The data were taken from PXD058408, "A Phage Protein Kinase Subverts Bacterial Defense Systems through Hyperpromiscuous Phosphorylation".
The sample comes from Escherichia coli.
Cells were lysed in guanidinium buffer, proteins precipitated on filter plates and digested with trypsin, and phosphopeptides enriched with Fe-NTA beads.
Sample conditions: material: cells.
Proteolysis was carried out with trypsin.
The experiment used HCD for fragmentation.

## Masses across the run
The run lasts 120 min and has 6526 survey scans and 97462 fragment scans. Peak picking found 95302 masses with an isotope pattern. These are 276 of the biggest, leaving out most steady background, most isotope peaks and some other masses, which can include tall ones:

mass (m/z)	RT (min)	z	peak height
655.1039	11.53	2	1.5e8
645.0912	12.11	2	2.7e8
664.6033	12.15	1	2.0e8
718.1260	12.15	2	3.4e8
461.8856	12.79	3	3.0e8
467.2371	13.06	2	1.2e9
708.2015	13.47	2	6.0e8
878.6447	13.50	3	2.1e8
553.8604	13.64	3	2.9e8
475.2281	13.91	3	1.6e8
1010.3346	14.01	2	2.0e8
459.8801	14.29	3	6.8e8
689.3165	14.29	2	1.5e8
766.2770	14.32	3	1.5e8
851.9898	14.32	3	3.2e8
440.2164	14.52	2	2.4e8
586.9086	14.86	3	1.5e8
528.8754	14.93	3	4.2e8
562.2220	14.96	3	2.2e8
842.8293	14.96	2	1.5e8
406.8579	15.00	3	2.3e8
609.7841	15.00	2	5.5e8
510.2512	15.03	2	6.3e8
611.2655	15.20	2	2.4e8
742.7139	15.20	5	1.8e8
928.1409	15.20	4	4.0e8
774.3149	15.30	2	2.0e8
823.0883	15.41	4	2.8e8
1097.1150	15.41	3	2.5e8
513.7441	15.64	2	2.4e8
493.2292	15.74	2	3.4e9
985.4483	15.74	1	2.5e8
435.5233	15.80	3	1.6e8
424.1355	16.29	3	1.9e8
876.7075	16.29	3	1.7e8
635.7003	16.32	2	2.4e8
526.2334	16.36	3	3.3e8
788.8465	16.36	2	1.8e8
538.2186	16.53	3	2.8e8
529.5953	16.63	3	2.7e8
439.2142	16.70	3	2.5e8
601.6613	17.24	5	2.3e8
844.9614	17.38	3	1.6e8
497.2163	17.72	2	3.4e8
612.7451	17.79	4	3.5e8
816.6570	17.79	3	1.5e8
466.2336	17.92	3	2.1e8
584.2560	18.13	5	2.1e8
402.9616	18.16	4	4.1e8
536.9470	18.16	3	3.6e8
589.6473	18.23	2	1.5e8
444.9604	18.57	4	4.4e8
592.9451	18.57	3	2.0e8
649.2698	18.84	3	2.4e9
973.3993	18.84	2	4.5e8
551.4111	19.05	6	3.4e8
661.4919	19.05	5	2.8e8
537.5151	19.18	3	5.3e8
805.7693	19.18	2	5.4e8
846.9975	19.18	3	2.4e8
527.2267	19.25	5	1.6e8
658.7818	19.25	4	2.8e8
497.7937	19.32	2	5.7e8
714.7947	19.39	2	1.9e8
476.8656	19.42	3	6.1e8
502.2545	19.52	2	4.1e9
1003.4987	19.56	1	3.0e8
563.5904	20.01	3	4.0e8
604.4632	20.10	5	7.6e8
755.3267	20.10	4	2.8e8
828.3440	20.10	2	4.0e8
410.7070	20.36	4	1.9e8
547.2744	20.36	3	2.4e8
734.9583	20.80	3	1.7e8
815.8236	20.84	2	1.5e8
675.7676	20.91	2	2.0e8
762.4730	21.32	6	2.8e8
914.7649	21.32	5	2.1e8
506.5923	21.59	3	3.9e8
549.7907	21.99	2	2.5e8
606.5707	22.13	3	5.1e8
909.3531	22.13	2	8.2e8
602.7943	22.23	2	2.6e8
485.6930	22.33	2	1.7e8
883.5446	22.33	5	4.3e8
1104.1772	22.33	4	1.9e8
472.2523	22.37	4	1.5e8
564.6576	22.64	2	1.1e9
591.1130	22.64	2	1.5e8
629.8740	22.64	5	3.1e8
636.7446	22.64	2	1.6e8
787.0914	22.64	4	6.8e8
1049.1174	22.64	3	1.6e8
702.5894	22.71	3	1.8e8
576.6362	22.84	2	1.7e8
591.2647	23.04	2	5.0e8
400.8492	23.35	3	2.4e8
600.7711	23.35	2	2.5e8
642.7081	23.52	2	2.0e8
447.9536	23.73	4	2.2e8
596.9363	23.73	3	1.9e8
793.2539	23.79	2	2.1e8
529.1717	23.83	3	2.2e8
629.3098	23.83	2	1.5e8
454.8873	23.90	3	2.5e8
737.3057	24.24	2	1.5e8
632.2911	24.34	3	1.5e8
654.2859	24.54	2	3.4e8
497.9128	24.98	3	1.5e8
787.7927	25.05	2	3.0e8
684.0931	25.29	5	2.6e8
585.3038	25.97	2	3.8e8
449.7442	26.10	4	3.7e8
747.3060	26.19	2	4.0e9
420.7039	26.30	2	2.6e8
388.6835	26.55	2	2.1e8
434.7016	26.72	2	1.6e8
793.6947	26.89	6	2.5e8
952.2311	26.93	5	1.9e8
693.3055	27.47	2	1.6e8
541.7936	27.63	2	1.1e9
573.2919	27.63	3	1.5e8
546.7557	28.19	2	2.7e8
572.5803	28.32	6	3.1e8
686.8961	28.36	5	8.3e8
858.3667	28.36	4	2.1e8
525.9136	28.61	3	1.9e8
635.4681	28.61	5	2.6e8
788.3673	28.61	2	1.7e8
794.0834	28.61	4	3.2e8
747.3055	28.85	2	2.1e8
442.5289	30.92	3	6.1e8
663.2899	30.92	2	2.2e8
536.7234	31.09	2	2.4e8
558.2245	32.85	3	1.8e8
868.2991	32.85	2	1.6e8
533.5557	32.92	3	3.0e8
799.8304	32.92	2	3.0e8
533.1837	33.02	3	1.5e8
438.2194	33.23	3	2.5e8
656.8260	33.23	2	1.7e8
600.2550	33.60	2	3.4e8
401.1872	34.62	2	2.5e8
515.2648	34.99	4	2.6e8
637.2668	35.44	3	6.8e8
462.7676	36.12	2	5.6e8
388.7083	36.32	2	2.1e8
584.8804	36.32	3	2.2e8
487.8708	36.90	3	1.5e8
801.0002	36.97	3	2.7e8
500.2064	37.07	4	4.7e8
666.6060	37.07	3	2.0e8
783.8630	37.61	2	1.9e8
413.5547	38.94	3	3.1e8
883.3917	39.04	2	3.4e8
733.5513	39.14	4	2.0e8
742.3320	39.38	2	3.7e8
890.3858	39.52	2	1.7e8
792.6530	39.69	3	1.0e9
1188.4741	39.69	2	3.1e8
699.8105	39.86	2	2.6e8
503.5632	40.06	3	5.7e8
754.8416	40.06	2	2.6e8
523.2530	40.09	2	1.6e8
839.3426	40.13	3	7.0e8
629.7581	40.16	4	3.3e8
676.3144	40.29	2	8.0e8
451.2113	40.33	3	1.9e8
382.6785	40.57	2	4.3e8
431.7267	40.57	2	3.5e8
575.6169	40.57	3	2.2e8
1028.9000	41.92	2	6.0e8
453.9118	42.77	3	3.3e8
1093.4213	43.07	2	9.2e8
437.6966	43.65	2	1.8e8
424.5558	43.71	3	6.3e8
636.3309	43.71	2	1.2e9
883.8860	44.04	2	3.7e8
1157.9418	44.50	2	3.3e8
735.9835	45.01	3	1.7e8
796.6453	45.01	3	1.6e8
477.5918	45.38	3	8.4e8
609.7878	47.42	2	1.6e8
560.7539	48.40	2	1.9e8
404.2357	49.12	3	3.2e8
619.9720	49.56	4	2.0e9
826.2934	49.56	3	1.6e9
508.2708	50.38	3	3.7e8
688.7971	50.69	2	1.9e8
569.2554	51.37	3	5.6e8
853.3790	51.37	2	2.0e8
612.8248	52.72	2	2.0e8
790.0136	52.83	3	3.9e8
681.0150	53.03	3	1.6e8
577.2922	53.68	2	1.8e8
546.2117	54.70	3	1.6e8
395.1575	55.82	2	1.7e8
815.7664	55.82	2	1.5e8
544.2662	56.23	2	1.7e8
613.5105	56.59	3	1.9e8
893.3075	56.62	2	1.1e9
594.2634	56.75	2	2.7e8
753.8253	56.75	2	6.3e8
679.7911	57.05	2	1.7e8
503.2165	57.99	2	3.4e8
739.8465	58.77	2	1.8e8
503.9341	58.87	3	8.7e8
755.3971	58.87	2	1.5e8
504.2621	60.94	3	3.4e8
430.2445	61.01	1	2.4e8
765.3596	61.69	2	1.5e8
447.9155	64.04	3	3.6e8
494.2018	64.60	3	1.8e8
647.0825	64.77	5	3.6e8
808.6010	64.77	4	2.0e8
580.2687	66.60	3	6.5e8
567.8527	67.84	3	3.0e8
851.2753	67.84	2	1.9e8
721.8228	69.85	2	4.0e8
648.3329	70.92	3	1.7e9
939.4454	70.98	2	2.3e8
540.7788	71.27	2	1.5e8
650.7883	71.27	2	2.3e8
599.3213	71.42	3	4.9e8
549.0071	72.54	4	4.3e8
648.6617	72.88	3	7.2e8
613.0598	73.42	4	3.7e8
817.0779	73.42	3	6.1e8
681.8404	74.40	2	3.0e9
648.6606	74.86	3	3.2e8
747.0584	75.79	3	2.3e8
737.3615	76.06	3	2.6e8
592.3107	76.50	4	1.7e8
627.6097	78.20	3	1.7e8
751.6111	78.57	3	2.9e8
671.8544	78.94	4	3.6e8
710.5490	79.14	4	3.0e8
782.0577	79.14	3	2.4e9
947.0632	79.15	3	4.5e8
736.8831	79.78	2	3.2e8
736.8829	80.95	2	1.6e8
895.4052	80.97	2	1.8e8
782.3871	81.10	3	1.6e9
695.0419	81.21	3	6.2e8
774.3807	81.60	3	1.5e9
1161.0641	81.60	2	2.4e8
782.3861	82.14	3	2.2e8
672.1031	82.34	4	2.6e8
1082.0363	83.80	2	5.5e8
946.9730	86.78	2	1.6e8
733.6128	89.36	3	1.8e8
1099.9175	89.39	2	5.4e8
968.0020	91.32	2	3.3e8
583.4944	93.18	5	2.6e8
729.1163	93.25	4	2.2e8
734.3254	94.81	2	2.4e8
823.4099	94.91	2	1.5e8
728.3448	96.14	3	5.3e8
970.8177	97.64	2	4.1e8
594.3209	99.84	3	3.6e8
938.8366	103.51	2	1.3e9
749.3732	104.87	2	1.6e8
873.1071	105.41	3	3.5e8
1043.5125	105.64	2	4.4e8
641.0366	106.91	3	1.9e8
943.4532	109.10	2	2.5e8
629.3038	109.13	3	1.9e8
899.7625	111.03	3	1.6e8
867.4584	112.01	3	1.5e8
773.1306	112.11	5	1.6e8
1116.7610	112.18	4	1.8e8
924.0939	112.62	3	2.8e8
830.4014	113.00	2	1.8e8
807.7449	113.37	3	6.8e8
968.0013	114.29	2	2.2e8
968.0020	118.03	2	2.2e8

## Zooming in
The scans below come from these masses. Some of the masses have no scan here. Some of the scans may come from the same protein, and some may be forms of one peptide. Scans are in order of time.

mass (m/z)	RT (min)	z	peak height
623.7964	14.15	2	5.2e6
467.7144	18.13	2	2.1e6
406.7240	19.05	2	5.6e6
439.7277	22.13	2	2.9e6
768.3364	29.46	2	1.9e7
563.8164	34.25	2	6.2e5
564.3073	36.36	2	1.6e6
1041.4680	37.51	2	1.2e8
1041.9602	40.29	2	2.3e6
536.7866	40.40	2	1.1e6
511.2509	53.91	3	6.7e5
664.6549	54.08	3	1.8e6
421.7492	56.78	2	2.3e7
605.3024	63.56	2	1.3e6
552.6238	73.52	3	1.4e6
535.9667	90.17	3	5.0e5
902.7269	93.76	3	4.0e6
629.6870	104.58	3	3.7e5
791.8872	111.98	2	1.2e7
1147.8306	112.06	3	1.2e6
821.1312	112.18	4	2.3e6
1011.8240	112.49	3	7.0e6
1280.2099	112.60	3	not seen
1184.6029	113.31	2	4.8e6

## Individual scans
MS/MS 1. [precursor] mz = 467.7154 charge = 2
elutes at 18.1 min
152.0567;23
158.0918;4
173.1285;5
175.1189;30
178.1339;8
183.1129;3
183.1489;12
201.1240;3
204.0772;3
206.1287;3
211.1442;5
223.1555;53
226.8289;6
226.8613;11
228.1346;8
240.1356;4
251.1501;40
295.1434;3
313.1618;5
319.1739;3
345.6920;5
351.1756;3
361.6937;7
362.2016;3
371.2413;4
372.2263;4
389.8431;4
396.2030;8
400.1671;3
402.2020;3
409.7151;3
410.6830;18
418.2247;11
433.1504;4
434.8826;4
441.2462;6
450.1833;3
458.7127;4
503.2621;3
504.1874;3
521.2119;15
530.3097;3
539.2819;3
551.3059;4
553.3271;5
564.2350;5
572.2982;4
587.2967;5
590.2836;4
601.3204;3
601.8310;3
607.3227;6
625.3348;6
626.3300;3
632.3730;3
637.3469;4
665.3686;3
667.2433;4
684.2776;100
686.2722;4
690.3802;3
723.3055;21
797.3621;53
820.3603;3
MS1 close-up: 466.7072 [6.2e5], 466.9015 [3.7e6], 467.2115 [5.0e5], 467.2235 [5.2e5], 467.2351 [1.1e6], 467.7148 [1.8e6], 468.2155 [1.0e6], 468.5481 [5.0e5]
Candidate: HLYAC(cam)DR (0.99)
Fragment annotation: 158.0918 is y1-NH3, 175.1189 is y1, 223.1555 is a2, 251.1501 is b2, 396.2030 is b3-H2O, 433.1504 is y3-NH3, 458.7127 is precursor-H2O++, 504.1874 is y4-NH3, 521.2119 is y4, 684.2776 is y5, 797.3621 is y6

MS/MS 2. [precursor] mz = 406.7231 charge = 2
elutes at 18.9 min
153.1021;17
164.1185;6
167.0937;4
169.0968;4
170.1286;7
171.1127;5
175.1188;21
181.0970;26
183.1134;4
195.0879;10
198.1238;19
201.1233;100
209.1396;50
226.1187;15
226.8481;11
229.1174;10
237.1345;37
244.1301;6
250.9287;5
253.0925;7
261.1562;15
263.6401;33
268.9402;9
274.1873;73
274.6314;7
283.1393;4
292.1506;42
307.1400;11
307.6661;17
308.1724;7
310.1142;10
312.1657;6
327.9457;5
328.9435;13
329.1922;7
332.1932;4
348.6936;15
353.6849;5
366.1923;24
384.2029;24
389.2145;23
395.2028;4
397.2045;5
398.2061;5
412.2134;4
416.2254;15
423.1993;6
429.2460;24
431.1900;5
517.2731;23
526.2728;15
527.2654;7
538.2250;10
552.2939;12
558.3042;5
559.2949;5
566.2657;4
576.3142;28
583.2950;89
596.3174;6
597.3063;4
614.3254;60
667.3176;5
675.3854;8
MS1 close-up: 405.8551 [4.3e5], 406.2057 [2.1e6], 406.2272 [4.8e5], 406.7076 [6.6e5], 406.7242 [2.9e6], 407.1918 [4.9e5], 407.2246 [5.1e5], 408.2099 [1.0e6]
Candidate: HVFPANK (0.99)
Fragment annotation: 209.1396 is a2, 237.1345 is b2, 244.1301 is y2-NH3, 261.1562 is y2, 283.1393 is internal PAN, 332.1932 is y3, 366.1923 is b3-H2O, 384.2029 is b3, 429.2460 is y4, 552.2939 is b5, 576.3142 is y5, 675.3854 is y6
Apparently also in the isolation window: DLGHDVR (2+), giving 175.1188 is y1, 229.1174 is b2, 274.1873 is y2, 389.2145 is y3, 423.1993 is b4, 526.2728 is y4, 538.2250 is b5, 583.2950 is y5

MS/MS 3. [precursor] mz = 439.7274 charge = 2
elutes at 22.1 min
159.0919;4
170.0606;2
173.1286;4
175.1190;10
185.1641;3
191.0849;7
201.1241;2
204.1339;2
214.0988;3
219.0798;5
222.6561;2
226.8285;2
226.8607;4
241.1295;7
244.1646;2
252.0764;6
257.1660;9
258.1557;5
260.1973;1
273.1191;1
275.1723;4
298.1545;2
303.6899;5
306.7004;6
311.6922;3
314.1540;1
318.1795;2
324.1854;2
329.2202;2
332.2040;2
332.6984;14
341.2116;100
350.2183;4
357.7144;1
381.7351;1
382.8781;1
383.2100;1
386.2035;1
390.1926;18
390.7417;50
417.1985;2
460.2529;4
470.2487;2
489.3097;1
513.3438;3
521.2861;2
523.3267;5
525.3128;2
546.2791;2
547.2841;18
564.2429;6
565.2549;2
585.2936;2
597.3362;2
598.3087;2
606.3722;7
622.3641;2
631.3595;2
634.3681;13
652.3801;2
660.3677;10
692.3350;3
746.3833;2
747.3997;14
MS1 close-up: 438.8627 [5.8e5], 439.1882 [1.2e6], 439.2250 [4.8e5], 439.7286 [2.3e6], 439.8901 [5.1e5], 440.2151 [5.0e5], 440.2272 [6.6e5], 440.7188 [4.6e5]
Candidate: MSISGQAGK (0.90)
Fragment annotation: 191.0849 is a2, 204.1339 is y2, 219.0798 is b2, 275.1723 is y3, 314.1540 is b3-H2O, 386.2035 is y4-NH3, 460.2529 is y5, 547.2841 is y6, 660.3677 is y7, 747.3997 is y8

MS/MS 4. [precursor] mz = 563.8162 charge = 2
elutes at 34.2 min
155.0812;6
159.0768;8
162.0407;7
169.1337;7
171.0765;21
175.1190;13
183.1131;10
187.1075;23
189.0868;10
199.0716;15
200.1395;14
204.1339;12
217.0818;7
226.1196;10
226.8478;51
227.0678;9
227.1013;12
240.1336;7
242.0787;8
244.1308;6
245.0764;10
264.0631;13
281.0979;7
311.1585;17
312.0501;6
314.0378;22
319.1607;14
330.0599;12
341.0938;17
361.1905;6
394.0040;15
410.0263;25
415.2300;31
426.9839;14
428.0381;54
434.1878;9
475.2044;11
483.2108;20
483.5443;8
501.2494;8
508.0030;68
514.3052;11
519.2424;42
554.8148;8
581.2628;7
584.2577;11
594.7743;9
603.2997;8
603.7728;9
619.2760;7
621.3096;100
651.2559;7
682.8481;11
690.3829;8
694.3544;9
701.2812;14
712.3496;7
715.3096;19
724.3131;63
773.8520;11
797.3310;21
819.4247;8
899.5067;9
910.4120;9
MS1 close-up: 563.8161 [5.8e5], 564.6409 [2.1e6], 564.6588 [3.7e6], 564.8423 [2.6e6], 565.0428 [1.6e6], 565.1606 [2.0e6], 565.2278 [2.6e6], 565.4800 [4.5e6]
Candidate: QVGSGAIVPNGK (0.90)
Fragment annotation: 187.1075 is y2-NH3, 200.1395 is a2, 204.1339 is y2, 415.2300 is y4, 483.2108 is b6-NH3, 514.3052 is y5, 554.8148 is precursor-H2O++, 899.5067 is y10

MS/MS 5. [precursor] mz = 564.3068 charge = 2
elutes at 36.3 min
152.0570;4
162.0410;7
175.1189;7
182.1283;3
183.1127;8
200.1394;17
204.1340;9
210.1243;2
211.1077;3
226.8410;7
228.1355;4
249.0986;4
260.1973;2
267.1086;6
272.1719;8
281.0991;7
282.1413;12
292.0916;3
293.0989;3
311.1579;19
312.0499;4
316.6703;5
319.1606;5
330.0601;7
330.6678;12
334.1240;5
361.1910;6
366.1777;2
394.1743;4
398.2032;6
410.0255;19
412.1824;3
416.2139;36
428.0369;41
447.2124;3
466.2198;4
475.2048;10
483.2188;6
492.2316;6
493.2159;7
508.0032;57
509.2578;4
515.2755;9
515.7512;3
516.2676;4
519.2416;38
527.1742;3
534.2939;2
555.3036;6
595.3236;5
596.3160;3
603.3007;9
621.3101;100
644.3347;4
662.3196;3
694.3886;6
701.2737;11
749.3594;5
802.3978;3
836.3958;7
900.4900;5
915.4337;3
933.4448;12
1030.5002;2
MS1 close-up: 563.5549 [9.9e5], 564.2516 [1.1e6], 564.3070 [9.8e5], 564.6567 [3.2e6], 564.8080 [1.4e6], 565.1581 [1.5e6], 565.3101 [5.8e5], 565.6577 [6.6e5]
Against scan 4, this peptide measures about 0.98 Da heavier. The peaks in common include scan 4's y2. Shifted by that mass: scan 4's y4 to 416.2139, y5 to 515.2755, y10 to 900.4900.
Candidate: QVGSGAIVPN(deam)GK (0.60)
Fragment annotation: 200.1394 is a2, 204.1340 is y2, 210.1243 is b2-H2O, 211.1077 is b2-NH3, 228.1355 is b2, 319.1606 is y3, 398.2032 is y4-H2O, 412.1824 is b5-NH3, 416.2139 is y4, 483.2188 is b6-NH3, 515.2755 is y5, 555.3036 is precursor-H2O++, 595.3236 is b7-H2O, 694.3886 is b8-H2O, 900.4900 is y10

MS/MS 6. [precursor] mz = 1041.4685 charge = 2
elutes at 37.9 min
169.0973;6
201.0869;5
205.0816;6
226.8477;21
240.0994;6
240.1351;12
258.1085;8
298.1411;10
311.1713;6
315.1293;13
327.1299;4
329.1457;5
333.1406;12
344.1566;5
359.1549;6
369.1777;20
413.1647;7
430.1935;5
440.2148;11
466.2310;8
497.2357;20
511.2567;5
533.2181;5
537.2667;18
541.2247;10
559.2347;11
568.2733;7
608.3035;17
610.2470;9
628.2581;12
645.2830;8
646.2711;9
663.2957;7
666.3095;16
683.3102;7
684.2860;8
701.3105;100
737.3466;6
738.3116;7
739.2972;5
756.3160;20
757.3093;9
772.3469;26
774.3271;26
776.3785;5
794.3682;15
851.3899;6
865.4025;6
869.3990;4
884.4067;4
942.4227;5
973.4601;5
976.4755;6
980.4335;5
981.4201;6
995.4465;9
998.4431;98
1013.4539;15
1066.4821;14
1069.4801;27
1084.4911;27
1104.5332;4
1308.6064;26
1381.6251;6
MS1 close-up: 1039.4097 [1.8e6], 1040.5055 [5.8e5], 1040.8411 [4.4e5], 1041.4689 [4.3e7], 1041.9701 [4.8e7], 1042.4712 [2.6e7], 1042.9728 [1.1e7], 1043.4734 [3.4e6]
Candidate: EATEQSQPAAAPEAPAAEQGE (0.99)
Fragment annotation: 169.0973 is internal PA, 201.0869 is b2, 205.0816 is y2, 240.0994 is internal EQ-H2O, 240.1351 is internal PAA, 258.1085 is internal EQ, 298.1411 is internal APE, 311.1713 is internal PAAA, 315.1293 is y3-H2O, 329.1457 is internal AEQ, 333.1406 is y3, 344.1566 is internal QSQ, 359.1549 is internal TEQ, 369.1777 is internal AAPE, 413.1647 is b4-H2O, 430.1935 is internal ATEQ, 466.2310 is internal PEAPA, 497.2357 is internal PAAEQ, 533.2181 is y5, 537.2667 is internal PAAAPE, 541.2247 is b5-H2O, 559.2347 is b5, 628.2581 is b6-H2O, 646.2711 is b6, 684.2860 is y7-NH3, 701.3105 is y7, 756.3160 is b7-H2O, 772.3469 is y8, 774.3271 is b7, 942.4227 is b9, 980.4335 is y10-H2O, 981.4201 is y10-NH3, 995.4465 is b10-H2O, 998.4431 is y10, 1013.4539 is b10, 1066.4821 is b11-H2O, 1069.4801 is y11, 1084.4911 is b11, 1308.6064 is y14, 1381.6251 is b14

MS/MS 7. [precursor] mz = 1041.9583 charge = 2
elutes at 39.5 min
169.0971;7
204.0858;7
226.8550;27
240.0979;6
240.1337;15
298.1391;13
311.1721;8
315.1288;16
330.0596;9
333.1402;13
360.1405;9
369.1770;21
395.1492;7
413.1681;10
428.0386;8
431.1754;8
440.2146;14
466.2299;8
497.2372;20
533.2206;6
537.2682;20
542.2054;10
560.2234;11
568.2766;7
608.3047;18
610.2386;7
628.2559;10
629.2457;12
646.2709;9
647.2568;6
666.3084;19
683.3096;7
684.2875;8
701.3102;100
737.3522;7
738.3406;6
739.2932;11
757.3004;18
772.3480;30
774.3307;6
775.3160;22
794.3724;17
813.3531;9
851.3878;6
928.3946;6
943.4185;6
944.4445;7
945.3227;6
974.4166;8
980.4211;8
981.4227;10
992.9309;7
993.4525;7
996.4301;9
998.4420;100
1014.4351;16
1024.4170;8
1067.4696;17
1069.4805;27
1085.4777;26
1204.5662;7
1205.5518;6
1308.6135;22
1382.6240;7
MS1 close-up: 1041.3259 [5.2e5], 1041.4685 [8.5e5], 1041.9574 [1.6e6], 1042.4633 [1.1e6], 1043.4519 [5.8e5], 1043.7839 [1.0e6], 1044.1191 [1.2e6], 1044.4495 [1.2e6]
Against scan 6, the neutral mass is about 0.98 Da heavier. Recurring here: scan 6's y3, y5, y7, y8, y10, y11 and y14. Shifted by that mass: scan 6's b5 to 560.2234, b6 to 647.2568, b7 to 775.3160, b9 to 943.4185, b10 to 1014.4351.
Candidate: EATEQ(deam)SQPAAAPEAPAAEQGE (0.90); else EATEQSQ(deam)PAAAPEAPAAEQGE (0.10)
Fragment annotation (first sequence): 169.0971 is internal PA, 240.1337 is internal PAA, 298.1391 is internal APE, 311.1721 is internal PAAA, 315.1288 is y3-H2O, 333.1402 is y3, 360.1405 is internal TEQ(deam), 369.1770 is internal AAPE, 413.1681 is b4-H2O, 431.1754 is b4, 466.2299 is internal PEAPA, 497.2372 is internal PAAEQ, 533.2206 is y5, 537.2682 is internal PAAAPE, 542.2054 is b5-H2O, 560.2234 is b5, 629.2457 is b6-H2O, 647.2568 is b6, 683.3096 is y7-H2O, 684.2875 is y7-NH3, 701.3102 is y7, 757.3004 is b7-H2O, 772.3480 is y8, 775.3160 is b7, 943.4185 is b9, 980.4211 is y10-H2O, 981.4227 is y10-NH3, 996.4301 is b10-H2O, 998.4420 is y10, 1014.4351 is b10, 1067.4696 is b11-H2O, 1069.4805 is y11, 1085.4777 is b11, 1308.6135 is y14, 1382.6240 is b14

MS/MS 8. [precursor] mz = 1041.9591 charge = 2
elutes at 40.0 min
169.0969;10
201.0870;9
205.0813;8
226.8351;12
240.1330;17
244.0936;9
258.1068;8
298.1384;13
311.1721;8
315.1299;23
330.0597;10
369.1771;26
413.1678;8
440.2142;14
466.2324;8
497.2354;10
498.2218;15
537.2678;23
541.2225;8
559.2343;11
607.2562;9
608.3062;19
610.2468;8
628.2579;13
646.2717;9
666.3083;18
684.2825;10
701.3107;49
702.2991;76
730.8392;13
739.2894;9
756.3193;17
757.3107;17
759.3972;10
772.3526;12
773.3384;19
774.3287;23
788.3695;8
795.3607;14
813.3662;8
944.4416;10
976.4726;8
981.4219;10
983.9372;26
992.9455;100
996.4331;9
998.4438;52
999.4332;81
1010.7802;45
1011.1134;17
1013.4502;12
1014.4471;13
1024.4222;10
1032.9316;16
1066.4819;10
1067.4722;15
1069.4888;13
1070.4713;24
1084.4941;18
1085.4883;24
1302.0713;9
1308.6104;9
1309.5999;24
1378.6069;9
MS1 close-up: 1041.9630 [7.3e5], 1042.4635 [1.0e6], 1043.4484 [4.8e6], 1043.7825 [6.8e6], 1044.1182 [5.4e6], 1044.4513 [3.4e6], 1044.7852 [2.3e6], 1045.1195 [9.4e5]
Relative to scan 6, this peptide measures about 0.98 Da heavier. Recurring here: scan 6's b2, b5, b6, b7, b10, b11 and y2. Moved by the same mass: that scan's y7 to 702.2991, y8 to 773.3384, y10 to 999.4332, y11 to 1070.4713, y14 to 1309.5999.
Candidate: EATEQSQPAAAPEAPAAEQ(deam)GE (0.50)
Fragment annotation: 201.0870 is b2, 205.0813 is y2, 240.1330 is internal PAA, 298.1384 is internal APE, 311.1721 is internal PAAA, 369.1771 is internal AAPE, 413.1678 is b4-H2O, 466.2324 is internal PEAPA, 498.2218 is internal PAAEQ(deam), 537.2678 is internal PAAAPE, 541.2225 is b5-H2O, 559.2343 is b5, 628.2579 is b6-H2O, 646.2717 is b6, 684.2825 is y7-H2O, 702.2991 is y7, 756.3193 is b7-H2O, 757.3107 is b7-NH3, 773.3384 is y8, 774.3287 is b7, 981.4219 is y10-H2O, 996.4331 is b10-NH3, 999.4332 is y10, 1013.4502 is b10, 1014.4471 is b10 isotope, 1066.4819 is b11-H2O, 1067.4722 is b11-NH3, 1070.4713 is y11, 1084.4941 is b11, 1309.5999 is y14

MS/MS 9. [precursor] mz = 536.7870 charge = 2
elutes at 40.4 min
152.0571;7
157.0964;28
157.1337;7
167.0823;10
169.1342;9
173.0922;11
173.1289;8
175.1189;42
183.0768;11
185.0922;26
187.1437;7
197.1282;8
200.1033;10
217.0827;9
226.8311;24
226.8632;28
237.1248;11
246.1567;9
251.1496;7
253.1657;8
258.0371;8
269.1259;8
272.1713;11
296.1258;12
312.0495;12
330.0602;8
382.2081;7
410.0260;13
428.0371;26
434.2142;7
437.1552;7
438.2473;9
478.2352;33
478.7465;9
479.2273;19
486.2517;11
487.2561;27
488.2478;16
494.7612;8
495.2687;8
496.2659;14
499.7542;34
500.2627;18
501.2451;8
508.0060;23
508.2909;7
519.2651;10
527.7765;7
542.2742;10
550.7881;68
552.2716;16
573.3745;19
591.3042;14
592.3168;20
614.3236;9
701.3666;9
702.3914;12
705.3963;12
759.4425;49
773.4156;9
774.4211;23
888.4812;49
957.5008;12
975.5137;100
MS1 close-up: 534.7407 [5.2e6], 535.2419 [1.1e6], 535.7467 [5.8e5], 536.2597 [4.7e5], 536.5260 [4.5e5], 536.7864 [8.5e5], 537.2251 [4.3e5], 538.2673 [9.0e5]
Candidate: PSEGETLIAR (0.99)
Fragment annotation: 157.0964 is a2, 167.0823 is b2-H2O, 175.1189 is y1, 185.0922 is b2, 246.1567 is y2, 296.1258 is b3-H2O, 527.7765 is precursor-H2O++, 573.3745 is y5, 759.4425 is y7, 888.4812 is y8, 957.5008 is y9-H2O, 975.5137 is y9

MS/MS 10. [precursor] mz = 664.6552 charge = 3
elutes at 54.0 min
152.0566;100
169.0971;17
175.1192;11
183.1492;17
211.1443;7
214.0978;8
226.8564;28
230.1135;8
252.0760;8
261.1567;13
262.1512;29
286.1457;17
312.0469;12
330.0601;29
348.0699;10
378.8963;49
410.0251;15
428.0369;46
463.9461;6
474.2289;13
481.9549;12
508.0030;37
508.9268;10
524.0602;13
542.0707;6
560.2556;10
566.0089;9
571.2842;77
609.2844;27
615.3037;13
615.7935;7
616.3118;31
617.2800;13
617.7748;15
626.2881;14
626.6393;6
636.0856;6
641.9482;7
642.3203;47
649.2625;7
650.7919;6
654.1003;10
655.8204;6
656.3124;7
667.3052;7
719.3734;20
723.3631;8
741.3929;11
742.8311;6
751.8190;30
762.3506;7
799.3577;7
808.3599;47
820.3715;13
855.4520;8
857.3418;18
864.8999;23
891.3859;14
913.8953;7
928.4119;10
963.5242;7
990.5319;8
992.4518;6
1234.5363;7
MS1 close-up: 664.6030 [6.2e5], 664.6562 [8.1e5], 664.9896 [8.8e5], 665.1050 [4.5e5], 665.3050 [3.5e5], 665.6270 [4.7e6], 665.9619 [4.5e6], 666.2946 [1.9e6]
Candidate: QGDDLHIETQNVAPPDSR (0.90)
Fragment annotation: 175.1192 is y1, 262.1512 is y2, 286.1457 is y5++, 474.2289 is y4, 560.2556 is b10-H2O++, 571.2842 is y5, 617.2800 is b11-H2O++, 617.7748 is b11-NH3++, 626.2881 is b11++, 642.3203 is y6, 649.2625 is b6-NH3, 667.3052 is b12-NH3++, 723.3631 is y13-H2O++, 741.3929 is y7, 891.3859 is b8-NH3, 1234.5363 is b11-NH3

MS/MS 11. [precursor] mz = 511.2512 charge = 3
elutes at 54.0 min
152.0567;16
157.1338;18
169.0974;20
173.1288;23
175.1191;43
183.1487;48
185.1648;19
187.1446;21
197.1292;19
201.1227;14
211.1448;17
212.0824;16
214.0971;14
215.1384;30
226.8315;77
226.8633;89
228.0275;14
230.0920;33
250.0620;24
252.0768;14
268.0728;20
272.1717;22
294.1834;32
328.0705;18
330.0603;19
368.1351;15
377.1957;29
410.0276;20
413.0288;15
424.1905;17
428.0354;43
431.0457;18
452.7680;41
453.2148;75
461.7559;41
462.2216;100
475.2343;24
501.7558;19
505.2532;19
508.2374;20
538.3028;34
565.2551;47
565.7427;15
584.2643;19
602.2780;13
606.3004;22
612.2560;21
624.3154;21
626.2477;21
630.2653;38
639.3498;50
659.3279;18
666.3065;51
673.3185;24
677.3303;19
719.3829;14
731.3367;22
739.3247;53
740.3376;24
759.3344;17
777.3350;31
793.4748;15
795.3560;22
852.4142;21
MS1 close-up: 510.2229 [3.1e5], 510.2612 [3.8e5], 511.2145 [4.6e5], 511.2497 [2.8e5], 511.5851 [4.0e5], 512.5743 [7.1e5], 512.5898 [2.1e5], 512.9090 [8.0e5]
Candidate: GQHTVTLETGMMAR (0.99)
Fragment annotation: 175.1191 is y1, 377.1957 is y3, 424.1905 is b4, 475.2343 is b9-H2O++, 505.2532 is y9++, 508.2374 is y4, 565.2551 is y5, 606.3004 is b6-H2O, 624.3154 is b6, 666.3065 is y6, 719.3829 is b7-H2O, 777.3350 is y7-H2O, 795.3560 is y7

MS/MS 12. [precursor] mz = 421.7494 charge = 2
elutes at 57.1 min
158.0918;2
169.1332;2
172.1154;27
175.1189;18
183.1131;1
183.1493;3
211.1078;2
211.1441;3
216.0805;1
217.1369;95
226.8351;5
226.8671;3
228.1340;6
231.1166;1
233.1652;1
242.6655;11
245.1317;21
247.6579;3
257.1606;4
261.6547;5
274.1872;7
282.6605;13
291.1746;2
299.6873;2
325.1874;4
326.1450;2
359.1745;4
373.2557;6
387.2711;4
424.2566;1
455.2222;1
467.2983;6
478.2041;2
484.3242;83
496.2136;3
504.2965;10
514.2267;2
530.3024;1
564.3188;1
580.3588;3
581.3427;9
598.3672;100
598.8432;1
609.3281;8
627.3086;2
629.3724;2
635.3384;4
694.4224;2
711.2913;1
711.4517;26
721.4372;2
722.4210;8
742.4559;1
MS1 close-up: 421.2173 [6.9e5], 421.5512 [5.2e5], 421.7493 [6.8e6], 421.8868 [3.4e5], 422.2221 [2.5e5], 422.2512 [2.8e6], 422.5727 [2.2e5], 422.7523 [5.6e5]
Candidate: MLNPIVR (0.99)
Fragment annotation: 158.0918 is y1-NH3, 175.1189 is y1, 183.1493 is internal PI-CO, 211.1441 is internal PI, 217.1369 is a2, 228.1340 is internal LN, 242.6655 is y4++, 245.1317 is b2, 257.1606 is y2-NH3, 274.1872 is y2, 291.1746 is y5-NH3++, 299.6873 is y5++, 325.1874 is internal LNP, 359.1745 is b3, 387.2711 is y3, 424.2566 is internal NPIV, 467.2983 is y4-NH3, 484.3242 is y4, 581.3427 is y5-NH3, 598.3672 is y5, 694.4224 is y6-NH3, 711.4517 is y6

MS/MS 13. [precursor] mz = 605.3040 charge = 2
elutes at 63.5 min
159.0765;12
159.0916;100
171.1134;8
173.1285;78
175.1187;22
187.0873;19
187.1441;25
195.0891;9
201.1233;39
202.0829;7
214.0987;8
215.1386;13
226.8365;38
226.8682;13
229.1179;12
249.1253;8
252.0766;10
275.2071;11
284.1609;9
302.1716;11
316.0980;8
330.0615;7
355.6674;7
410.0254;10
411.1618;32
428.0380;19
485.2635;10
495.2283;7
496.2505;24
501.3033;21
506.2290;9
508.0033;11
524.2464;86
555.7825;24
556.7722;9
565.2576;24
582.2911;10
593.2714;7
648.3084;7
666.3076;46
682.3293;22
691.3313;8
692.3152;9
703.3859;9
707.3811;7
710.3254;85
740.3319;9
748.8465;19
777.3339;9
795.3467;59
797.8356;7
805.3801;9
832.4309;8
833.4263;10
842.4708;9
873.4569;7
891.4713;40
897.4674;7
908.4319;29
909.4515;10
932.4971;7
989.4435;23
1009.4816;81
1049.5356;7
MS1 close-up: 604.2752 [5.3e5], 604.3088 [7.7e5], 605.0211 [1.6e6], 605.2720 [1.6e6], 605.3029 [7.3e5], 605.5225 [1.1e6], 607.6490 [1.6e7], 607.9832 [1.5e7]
Against scan 11, the neutral mass is about 322.14 Da lighter. The peaks in common include that scan's y1, y5, y6 and y7. Moved by the same mass: scan 11's b6 to 302.1716 (b3 here).
Candidate: TVTLETGMMAR (0.99)
Fragment annotation: 173.1285 is a2, 175.1187 is y1, 201.1233 is b2, 284.1609 is b3-H2O, 302.1716 is b3, 565.2576 is y5, 666.3076 is y6, 777.3339 is y7-H2O, 795.3467 is y7, 908.4319 is y8, 1009.4816 is y9

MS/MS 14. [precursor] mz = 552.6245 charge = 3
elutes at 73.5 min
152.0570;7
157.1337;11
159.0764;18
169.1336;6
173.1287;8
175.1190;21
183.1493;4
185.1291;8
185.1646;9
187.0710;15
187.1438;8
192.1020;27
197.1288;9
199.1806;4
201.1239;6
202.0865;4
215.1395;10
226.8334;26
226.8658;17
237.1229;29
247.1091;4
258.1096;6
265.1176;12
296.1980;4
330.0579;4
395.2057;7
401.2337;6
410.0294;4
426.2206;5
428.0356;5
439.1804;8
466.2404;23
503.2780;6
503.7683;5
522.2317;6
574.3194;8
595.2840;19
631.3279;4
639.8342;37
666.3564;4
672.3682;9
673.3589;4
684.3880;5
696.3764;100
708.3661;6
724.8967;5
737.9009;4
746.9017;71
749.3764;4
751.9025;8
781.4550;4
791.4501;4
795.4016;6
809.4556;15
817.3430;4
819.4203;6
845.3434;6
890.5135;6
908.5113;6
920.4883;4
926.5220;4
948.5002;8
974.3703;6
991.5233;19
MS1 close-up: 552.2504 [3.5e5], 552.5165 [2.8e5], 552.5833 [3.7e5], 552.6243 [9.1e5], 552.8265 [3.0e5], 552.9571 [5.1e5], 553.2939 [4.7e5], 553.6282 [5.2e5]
Candidate: YTIMRPVSIEAGYR (0.99)
Fragment annotation: 169.1336 is internal PV-CO, 173.1287 is internal SI-CO, 175.1190 is y1, 187.1438 is internal TI-CO, 197.1288 is internal PV, 201.1239 is internal SI, 215.1395 is internal TI, 237.1229 is a2, 247.1091 is b2-H2O, 258.1096 is internal EAG, 265.1176 is b2, 395.2057 is y3, 401.2337 is internal IMR, 466.2404 is y4, 574.3194 is y10++, 595.2840 is y5, 631.3279 is b11++, 639.8342 is y11++, 696.3764 is y12++, 708.3661 is y6, 737.9009 is y13-H2O++, 746.9017 is y13++, 795.4016 is y7, 948.5002 is b8, 991.5233 is y9

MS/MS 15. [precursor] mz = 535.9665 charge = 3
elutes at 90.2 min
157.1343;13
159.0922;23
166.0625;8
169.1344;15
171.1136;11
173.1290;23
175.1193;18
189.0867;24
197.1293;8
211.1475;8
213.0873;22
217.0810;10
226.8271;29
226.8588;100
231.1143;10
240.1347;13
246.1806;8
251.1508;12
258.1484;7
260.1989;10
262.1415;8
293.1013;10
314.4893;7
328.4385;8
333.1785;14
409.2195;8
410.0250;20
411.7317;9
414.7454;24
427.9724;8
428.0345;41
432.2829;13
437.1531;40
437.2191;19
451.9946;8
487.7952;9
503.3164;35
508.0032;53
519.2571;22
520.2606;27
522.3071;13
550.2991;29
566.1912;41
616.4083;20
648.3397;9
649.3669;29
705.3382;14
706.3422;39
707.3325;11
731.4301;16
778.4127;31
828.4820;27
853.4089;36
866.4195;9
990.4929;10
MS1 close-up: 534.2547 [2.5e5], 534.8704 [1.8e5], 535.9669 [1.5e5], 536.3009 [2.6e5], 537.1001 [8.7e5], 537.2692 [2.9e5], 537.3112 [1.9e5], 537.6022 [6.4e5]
Candidate: GEIHIVEPDLASVVK (0.99)
Fragment annotation: 173.1290 is y3++, 246.1806 is y2, 409.2195 is a4, 414.7454 is y8++, 432.2829 is y4, 437.2191 is b4, 503.3164 is y5, 522.3071 is a5, 550.2991 is b5, 616.4083 is y6, 649.3669 is b6, 731.4301 is y7, 778.4127 is b7, 828.4820 is y8, 990.4929 is b9

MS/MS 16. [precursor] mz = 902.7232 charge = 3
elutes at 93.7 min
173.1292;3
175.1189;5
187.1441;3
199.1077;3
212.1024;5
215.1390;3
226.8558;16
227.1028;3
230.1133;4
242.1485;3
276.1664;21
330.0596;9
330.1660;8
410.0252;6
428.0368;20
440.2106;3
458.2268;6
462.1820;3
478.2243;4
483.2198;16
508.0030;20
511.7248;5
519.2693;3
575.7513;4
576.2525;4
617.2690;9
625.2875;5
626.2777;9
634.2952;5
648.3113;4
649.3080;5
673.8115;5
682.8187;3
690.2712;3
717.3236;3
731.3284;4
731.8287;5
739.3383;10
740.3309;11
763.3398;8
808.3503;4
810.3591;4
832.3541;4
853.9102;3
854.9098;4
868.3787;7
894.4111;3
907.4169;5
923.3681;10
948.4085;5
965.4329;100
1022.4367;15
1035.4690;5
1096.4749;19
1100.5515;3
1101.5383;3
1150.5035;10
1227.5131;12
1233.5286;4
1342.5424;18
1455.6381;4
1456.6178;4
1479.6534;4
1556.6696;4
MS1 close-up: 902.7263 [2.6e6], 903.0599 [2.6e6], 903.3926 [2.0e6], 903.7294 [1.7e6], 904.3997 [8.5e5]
Candidate: DPHGNIEC(cam)VQTLDMMPENFSDTR (0.99)
Fragment annotation: 175.1189 is y1, 187.1441 is internal TL-CO, 199.1077 is internal PE-CO, 212.1024 is internal QT-H2O, 215.1390 is internal TL, 227.1028 is internal PE, 230.1133 is internal QT, 276.1664 is y2, 330.1660 is internal TLD, 458.2268 is internal QTLD, 478.2243 is y4, 483.2198 is y8++, 511.7248 is b9++, 519.2693 is internal PHGNI, 575.7513 is b10++, 576.2525 is b10++ isotope, 617.2690 is b6-NH3, 626.2777 is b11++, 634.2952 is b6, 648.3113 is internal PHGNIE, 673.8115 is b12-H2O++, 682.8187 is b12++, 690.2712 is internal PENFSD, 731.3284 is b13-H2O++, 731.8287 is b13-H2O++ isotope, 739.3383 is y6, 740.3309 is b13++, 763.3398 is b7, 868.3787 is y7, 923.3681 is b8, 948.4085 is y8-NH3, 965.4329 is y8, 1022.4367 is b9, 1096.4749 is y9, 1150.5035 is b10, 1227.5131 is y10, 1233.5286 is b11-H2O, 1342.5424 is y11, 1455.6381 is y12, 1479.6534 is b13, 1556.6696 is y13

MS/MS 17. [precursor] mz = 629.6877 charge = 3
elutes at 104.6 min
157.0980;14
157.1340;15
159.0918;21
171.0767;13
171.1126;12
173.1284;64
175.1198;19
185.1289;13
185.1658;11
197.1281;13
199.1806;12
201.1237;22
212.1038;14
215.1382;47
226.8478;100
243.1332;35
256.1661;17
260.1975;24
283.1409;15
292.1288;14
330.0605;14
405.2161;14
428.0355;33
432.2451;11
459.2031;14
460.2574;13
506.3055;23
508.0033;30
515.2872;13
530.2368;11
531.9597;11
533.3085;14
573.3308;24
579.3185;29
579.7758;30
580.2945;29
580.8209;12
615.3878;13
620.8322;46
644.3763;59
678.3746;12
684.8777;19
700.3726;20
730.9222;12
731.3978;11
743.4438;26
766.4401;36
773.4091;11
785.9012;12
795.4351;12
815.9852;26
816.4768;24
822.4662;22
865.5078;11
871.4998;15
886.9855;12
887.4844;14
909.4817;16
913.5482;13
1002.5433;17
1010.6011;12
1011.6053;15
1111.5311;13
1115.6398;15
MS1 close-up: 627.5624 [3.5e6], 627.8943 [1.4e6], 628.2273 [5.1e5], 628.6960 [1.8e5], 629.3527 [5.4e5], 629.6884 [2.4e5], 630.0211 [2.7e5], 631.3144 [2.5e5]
Candidate: IEGITKEIMQVALNQAK picked at isotope +1 (0.99)
Fragment annotation: 201.1237 is y2-NH3, 215.1382 is a2, 243.1332 is b2, 460.2574 is y4, 573.3308 is y5, 644.3763 is y6, 678.3746 is y12-NH3++, 743.4438 is y7, 822.4662 is y15++, 871.4998 is y8, 886.9855 is y16++, 887.4844 is y16++ isotope, 1002.5433 is y9, 1115.6398 is y10

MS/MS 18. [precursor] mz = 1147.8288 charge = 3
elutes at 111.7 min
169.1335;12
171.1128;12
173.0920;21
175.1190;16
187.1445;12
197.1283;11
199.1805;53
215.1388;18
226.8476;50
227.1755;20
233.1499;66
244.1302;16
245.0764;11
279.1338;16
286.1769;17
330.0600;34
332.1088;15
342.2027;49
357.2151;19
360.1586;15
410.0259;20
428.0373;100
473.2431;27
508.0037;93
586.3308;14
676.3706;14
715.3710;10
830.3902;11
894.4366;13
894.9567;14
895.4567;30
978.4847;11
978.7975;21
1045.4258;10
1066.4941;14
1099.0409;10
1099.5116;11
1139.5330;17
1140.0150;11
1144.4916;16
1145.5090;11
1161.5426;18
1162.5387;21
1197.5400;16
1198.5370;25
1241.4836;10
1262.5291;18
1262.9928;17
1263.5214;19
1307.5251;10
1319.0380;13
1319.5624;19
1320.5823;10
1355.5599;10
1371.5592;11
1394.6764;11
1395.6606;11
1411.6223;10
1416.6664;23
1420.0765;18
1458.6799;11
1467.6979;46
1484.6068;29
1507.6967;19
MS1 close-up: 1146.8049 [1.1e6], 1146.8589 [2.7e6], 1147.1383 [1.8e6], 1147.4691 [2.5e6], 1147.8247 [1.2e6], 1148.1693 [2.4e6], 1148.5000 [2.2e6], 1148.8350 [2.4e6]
Candidate: none found

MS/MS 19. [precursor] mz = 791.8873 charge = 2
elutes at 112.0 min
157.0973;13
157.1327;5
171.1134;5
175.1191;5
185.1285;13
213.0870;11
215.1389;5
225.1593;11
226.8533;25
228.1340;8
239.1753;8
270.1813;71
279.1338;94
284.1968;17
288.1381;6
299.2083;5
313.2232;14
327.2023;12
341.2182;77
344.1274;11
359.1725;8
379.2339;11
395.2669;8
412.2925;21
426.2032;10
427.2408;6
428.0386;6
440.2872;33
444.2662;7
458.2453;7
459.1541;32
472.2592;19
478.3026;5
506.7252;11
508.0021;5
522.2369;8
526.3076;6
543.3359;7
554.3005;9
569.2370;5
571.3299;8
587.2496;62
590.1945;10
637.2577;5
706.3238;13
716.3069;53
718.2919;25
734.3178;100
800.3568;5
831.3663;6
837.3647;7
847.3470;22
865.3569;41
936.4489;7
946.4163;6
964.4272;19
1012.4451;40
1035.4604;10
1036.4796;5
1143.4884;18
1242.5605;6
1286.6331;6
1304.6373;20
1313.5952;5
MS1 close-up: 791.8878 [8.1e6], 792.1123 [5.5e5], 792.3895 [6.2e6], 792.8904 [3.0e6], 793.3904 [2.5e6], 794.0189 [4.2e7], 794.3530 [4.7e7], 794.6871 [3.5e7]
Candidate: GVLAVMPDMDKFPY (0.99)
Fragment annotation: 157.0973 is b2, 270.1813 is b3, 279.1338 is y2, 284.1968 is internal VLA, 313.2232 is a4, 341.2182 is b4, 344.1274 is internal MPD, 412.2925 is a5, 426.2032 is y3, 440.2872 is b5, 459.1541 is internal PDMD, 506.7252 is y8++, 522.2369 is internal MDKF, 543.3359 is a6, 554.3005 is y4, 571.3299 is b6, 587.2496 is internal PDMDK, 734.3178 is internal PDMDKF, 1012.4451 is y8, 1143.4884 is y9, 1242.5605 is y10, 1286.6331 is b12-H2O, 1304.6373 is b12, 1313.5952 is y11

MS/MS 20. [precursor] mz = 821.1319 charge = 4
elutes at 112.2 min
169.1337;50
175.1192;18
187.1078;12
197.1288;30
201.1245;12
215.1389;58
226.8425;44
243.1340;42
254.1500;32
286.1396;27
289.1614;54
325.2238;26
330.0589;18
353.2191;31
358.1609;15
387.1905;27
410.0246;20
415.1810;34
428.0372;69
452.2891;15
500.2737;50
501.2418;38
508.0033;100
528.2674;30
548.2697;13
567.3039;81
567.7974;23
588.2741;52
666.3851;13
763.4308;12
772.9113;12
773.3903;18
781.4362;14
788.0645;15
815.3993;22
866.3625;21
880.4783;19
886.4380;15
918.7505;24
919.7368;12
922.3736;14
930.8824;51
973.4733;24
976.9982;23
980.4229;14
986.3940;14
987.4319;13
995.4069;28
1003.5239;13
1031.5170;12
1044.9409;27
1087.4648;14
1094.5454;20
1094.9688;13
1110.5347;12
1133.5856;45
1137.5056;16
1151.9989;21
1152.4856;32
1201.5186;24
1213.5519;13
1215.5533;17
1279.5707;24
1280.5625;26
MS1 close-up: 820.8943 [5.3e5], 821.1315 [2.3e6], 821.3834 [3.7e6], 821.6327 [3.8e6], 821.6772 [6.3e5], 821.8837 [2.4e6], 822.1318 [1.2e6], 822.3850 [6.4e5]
Candidate: LEDGLPVGVVDVVEGLDGC(gsh)HSANISPDNR (0.80)
Fragment annotation: 175.1192 is y1, 215.1389 is a2, 243.1340 is b2, 254.1500 is internal PVG, 286.1396 is internal DGL, 289.1614 is y2, 353.2191 is internal PVGV, 358.1609 is b3, 387.1905 is a4, 415.1810 is b4, 452.2891 is internal PVGVV, 500.2737 is a5, 501.2418 is y4, 528.2674 is b5, 588.2741 is y5, 815.3993 is y7, 880.4783 is b9, 886.4380 is y8, 918.7505 is y24+++, 922.3736 is y15-NH3++, 930.8824 is y15++, 973.4733 is y9, 986.3940 is y16-H2O++, 995.4069 is y16++, 1044.9409 is y17++, 1110.5347 is y10, 1151.9989 is y19++, 1201.5186 is y20++, 1279.5707 is y22++

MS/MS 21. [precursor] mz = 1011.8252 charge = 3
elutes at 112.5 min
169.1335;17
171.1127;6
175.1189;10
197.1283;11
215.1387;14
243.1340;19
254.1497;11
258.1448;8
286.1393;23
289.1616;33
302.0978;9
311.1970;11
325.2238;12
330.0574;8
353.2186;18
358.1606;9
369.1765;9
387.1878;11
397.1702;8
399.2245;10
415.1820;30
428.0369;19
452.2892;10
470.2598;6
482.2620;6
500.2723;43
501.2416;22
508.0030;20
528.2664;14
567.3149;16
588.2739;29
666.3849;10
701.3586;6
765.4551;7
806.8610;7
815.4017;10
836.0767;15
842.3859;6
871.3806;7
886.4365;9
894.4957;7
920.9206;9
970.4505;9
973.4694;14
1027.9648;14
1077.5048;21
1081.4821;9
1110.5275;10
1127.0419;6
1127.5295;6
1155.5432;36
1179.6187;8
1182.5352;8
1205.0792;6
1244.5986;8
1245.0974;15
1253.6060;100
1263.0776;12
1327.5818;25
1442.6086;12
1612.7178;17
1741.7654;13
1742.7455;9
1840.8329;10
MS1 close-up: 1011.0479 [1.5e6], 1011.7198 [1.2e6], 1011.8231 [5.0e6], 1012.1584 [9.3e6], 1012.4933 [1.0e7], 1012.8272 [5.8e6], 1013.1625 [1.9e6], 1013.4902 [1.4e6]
Candidate: LEDGLPVGVVDVVEGLDGC(cam)HSANISPDNR (0.99)
Fragment annotation: 169.1335 is internal PV-CO, 171.1127 is internal GL, 175.1189 is y1, 197.1283 is internal PV, 215.1387 is a2, 243.1340 is b2, 254.1497 is internal PVG, 286.1393 is internal DGL, 289.1616 is y2, 302.0978 is internal EDG, 353.2186 is internal PVGV, 358.1606 is b3, 387.1878 is a4, 397.1702 is b4-H2O, 399.2245 is internal VEGL, 415.1820 is b4, 452.2892 is internal PVGVV, 500.2723 is a5, 501.2416 is y4, 528.2664 is b5, 567.3149 is internal PVGVVD, 588.2739 is y5, 701.3586 is y6, 806.8610 is y15++, 815.4017 is y7, 871.3806 is y16++, 886.4365 is y8, 920.9206 is y17++, 970.4505 is y18++, 973.4694 is y9, 1027.9648 is y19++, 1077.5048 is y20++, 1110.5275 is y10, 1127.0419 is y21++, 1155.5432 is y22++, 1205.0792 is y23++, 1244.5986 is y24-H2O++, 1245.0974 is y24-NH3++, 1253.6060 is y24++, 1327.5818 is y12, 1442.6086 is y13, 1612.7178 is y15, 1741.7654 is y16, 1840.8329 is y17

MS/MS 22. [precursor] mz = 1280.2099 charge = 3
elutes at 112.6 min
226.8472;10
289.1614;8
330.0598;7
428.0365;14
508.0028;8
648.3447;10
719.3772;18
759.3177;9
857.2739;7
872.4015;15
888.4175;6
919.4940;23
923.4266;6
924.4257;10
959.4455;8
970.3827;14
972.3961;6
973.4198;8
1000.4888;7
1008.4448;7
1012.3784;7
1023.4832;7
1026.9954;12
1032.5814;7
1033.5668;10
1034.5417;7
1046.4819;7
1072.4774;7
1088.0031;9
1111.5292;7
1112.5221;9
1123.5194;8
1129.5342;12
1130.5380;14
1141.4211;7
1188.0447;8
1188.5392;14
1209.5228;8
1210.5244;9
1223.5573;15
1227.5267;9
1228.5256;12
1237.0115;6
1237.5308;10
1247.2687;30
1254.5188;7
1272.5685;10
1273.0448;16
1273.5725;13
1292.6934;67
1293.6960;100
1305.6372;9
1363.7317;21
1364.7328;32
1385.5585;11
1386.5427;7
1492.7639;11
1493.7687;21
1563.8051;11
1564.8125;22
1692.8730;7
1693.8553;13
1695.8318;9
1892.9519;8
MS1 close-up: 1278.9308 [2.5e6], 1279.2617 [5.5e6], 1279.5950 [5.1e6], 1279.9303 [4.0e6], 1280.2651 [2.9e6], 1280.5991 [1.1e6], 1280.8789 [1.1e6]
Candidate: GVGGDDDANMETIIYEGYGPGGTAIMIEC(gsh)LSDNR (0.35)
Fragment annotation: 289.1614 is y2, 1012.3784 is y6, 1141.4211 is y7, 1254.5188 is y8, 1385.5585 is y9

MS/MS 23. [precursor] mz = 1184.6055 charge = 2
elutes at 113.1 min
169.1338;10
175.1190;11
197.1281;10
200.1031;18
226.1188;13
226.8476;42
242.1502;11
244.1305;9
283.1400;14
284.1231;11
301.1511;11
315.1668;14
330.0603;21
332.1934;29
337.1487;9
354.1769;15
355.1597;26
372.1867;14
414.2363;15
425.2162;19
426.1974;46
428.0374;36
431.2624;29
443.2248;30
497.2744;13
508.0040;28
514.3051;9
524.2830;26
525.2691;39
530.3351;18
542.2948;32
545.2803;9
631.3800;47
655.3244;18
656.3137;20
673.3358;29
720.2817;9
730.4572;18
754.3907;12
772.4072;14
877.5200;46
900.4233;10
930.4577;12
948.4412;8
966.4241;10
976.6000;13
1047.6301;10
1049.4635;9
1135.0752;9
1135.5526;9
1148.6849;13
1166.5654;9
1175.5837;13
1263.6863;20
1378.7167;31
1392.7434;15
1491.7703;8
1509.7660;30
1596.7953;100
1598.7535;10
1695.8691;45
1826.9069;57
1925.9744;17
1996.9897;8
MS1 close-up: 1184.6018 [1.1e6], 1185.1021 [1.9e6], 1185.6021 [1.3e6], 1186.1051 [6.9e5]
Candidate: QATAAVMVSMDDTAVFVTVVGQK (0.99)
Fragment annotation: 200.1031 is b2, 226.1188 is internal ATA-H2O, 242.1502 is internal AAV, 244.1305 is internal ATA, 283.1400 is b3-H2O, 284.1231 is b3-NH3, 301.1511 is b3, 315.1668 is y3-NH3, 332.1934 is y3, 354.1769 is b4-H2O, 355.1597 is b4-NH3, 372.1867 is b4, 414.2363 is y4-NH3, 425.2162 is b5-H2O, 426.1974 is b5-NH3, 431.2624 is y4, 443.2248 is b5, 524.2830 is b6-H2O, 525.2691 is b6-NH3, 530.3351 is y5, 542.2948 is b6, 631.3800 is y6, 655.3244 is b7-H2O, 656.3137 is b7-NH3, 673.3358 is b7, 730.4572 is y7, 754.3907 is b8-H2O, 772.4072 is b8, 877.5200 is y8, 976.6000 is y9, 1047.6301 is y10, 1148.6849 is y11, 1175.5837 is precursor-H2O++, 1263.6863 is y12, 1378.7167 is y13, 1491.7703 is y14-H2O, 1509.7660 is y14, 1596.7953 is y15, 1695.8691 is y16, 1826.9069 is y17, 1925.9744 is y18, 1996.9897 is y19

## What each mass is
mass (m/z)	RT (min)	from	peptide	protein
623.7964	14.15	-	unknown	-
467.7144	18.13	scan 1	HLYAC(cam)DR	pgl
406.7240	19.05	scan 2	HVFPANK	-
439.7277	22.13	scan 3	MSISGQAGK	yfaZ
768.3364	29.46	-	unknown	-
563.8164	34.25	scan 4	QVGSGAIVPNGK	-
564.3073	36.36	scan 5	QVGSGAIVPN(deam)GK (uncertain)	-
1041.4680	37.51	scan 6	EATEQSQPAAAPEAPAAEQGE	pnp
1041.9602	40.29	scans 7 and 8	EATEQ(deam)SQPAAAPEAPAAEQGE (site uncertain)	pnp
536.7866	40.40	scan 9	PSEGETLIAR	pnp
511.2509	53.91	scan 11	GQHTVTLETGMMAR	pnp
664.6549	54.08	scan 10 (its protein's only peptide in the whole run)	QGDDLHIETQNVAPPDSR	yeiR (rests on one peptide)
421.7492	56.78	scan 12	MLNPIVR	pnp
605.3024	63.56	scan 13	TVTLETGMMAR	pnp
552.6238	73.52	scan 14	YTIMRPVSIEAGYR	yfaZ
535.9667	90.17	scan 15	GEIHIVEPDLASVVK	wecC
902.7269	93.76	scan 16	DPHGNIEC(cam)VQTLDMMPENFSDTR	pgl
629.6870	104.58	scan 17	IEGITKEIMQVALNQAK picked at isotope +1	pnp
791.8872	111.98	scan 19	GVLAVMPDMDKFPY	pnp
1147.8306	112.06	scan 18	unknown	-
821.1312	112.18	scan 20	LEDGLPVGVVDVVEGLDGC(gsh)HSANISPDNR (uncertain)	pgl, if the peptide is right
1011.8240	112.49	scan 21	LEDGLPVGVVDVVEGLDGC(cam)HSANISPDNR	pgl
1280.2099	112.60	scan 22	GVGGDDDANMETIIYEGYGPGGTAIMIEC(gsh)LSDNR (only a guess)	yebC, if the peptide is right
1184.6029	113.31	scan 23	QATAAVMVSMDDTAVFVTVVGQK	pnp

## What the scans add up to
- Scans 1, 16 and 21: 3 peptides of 6-phosphogluconolactonase (pgl, Q8X926). These scans cover residues 111-139, 207-229 and 242-248 of its 331 residues. Scan 20 may belong here too.
- Scans 3 and 14: 2 peptides of Outer membrane protein YfaZ (yfaZ, P76471). These scans cover residues 22-30 and 140-153 of its 180 residues.
- Scans 6, 7, 9, 11, 12, 13, 17, 19 and 23: 8 peptides of Polyribonucleotide nucleotidyltransferase (pnp, Q8X9M3). These scans cover residues 1-7, 12-48, 84-93, 410-423, 511-527 and 691-711 of its 711 residues. Scan 8 may belong here too.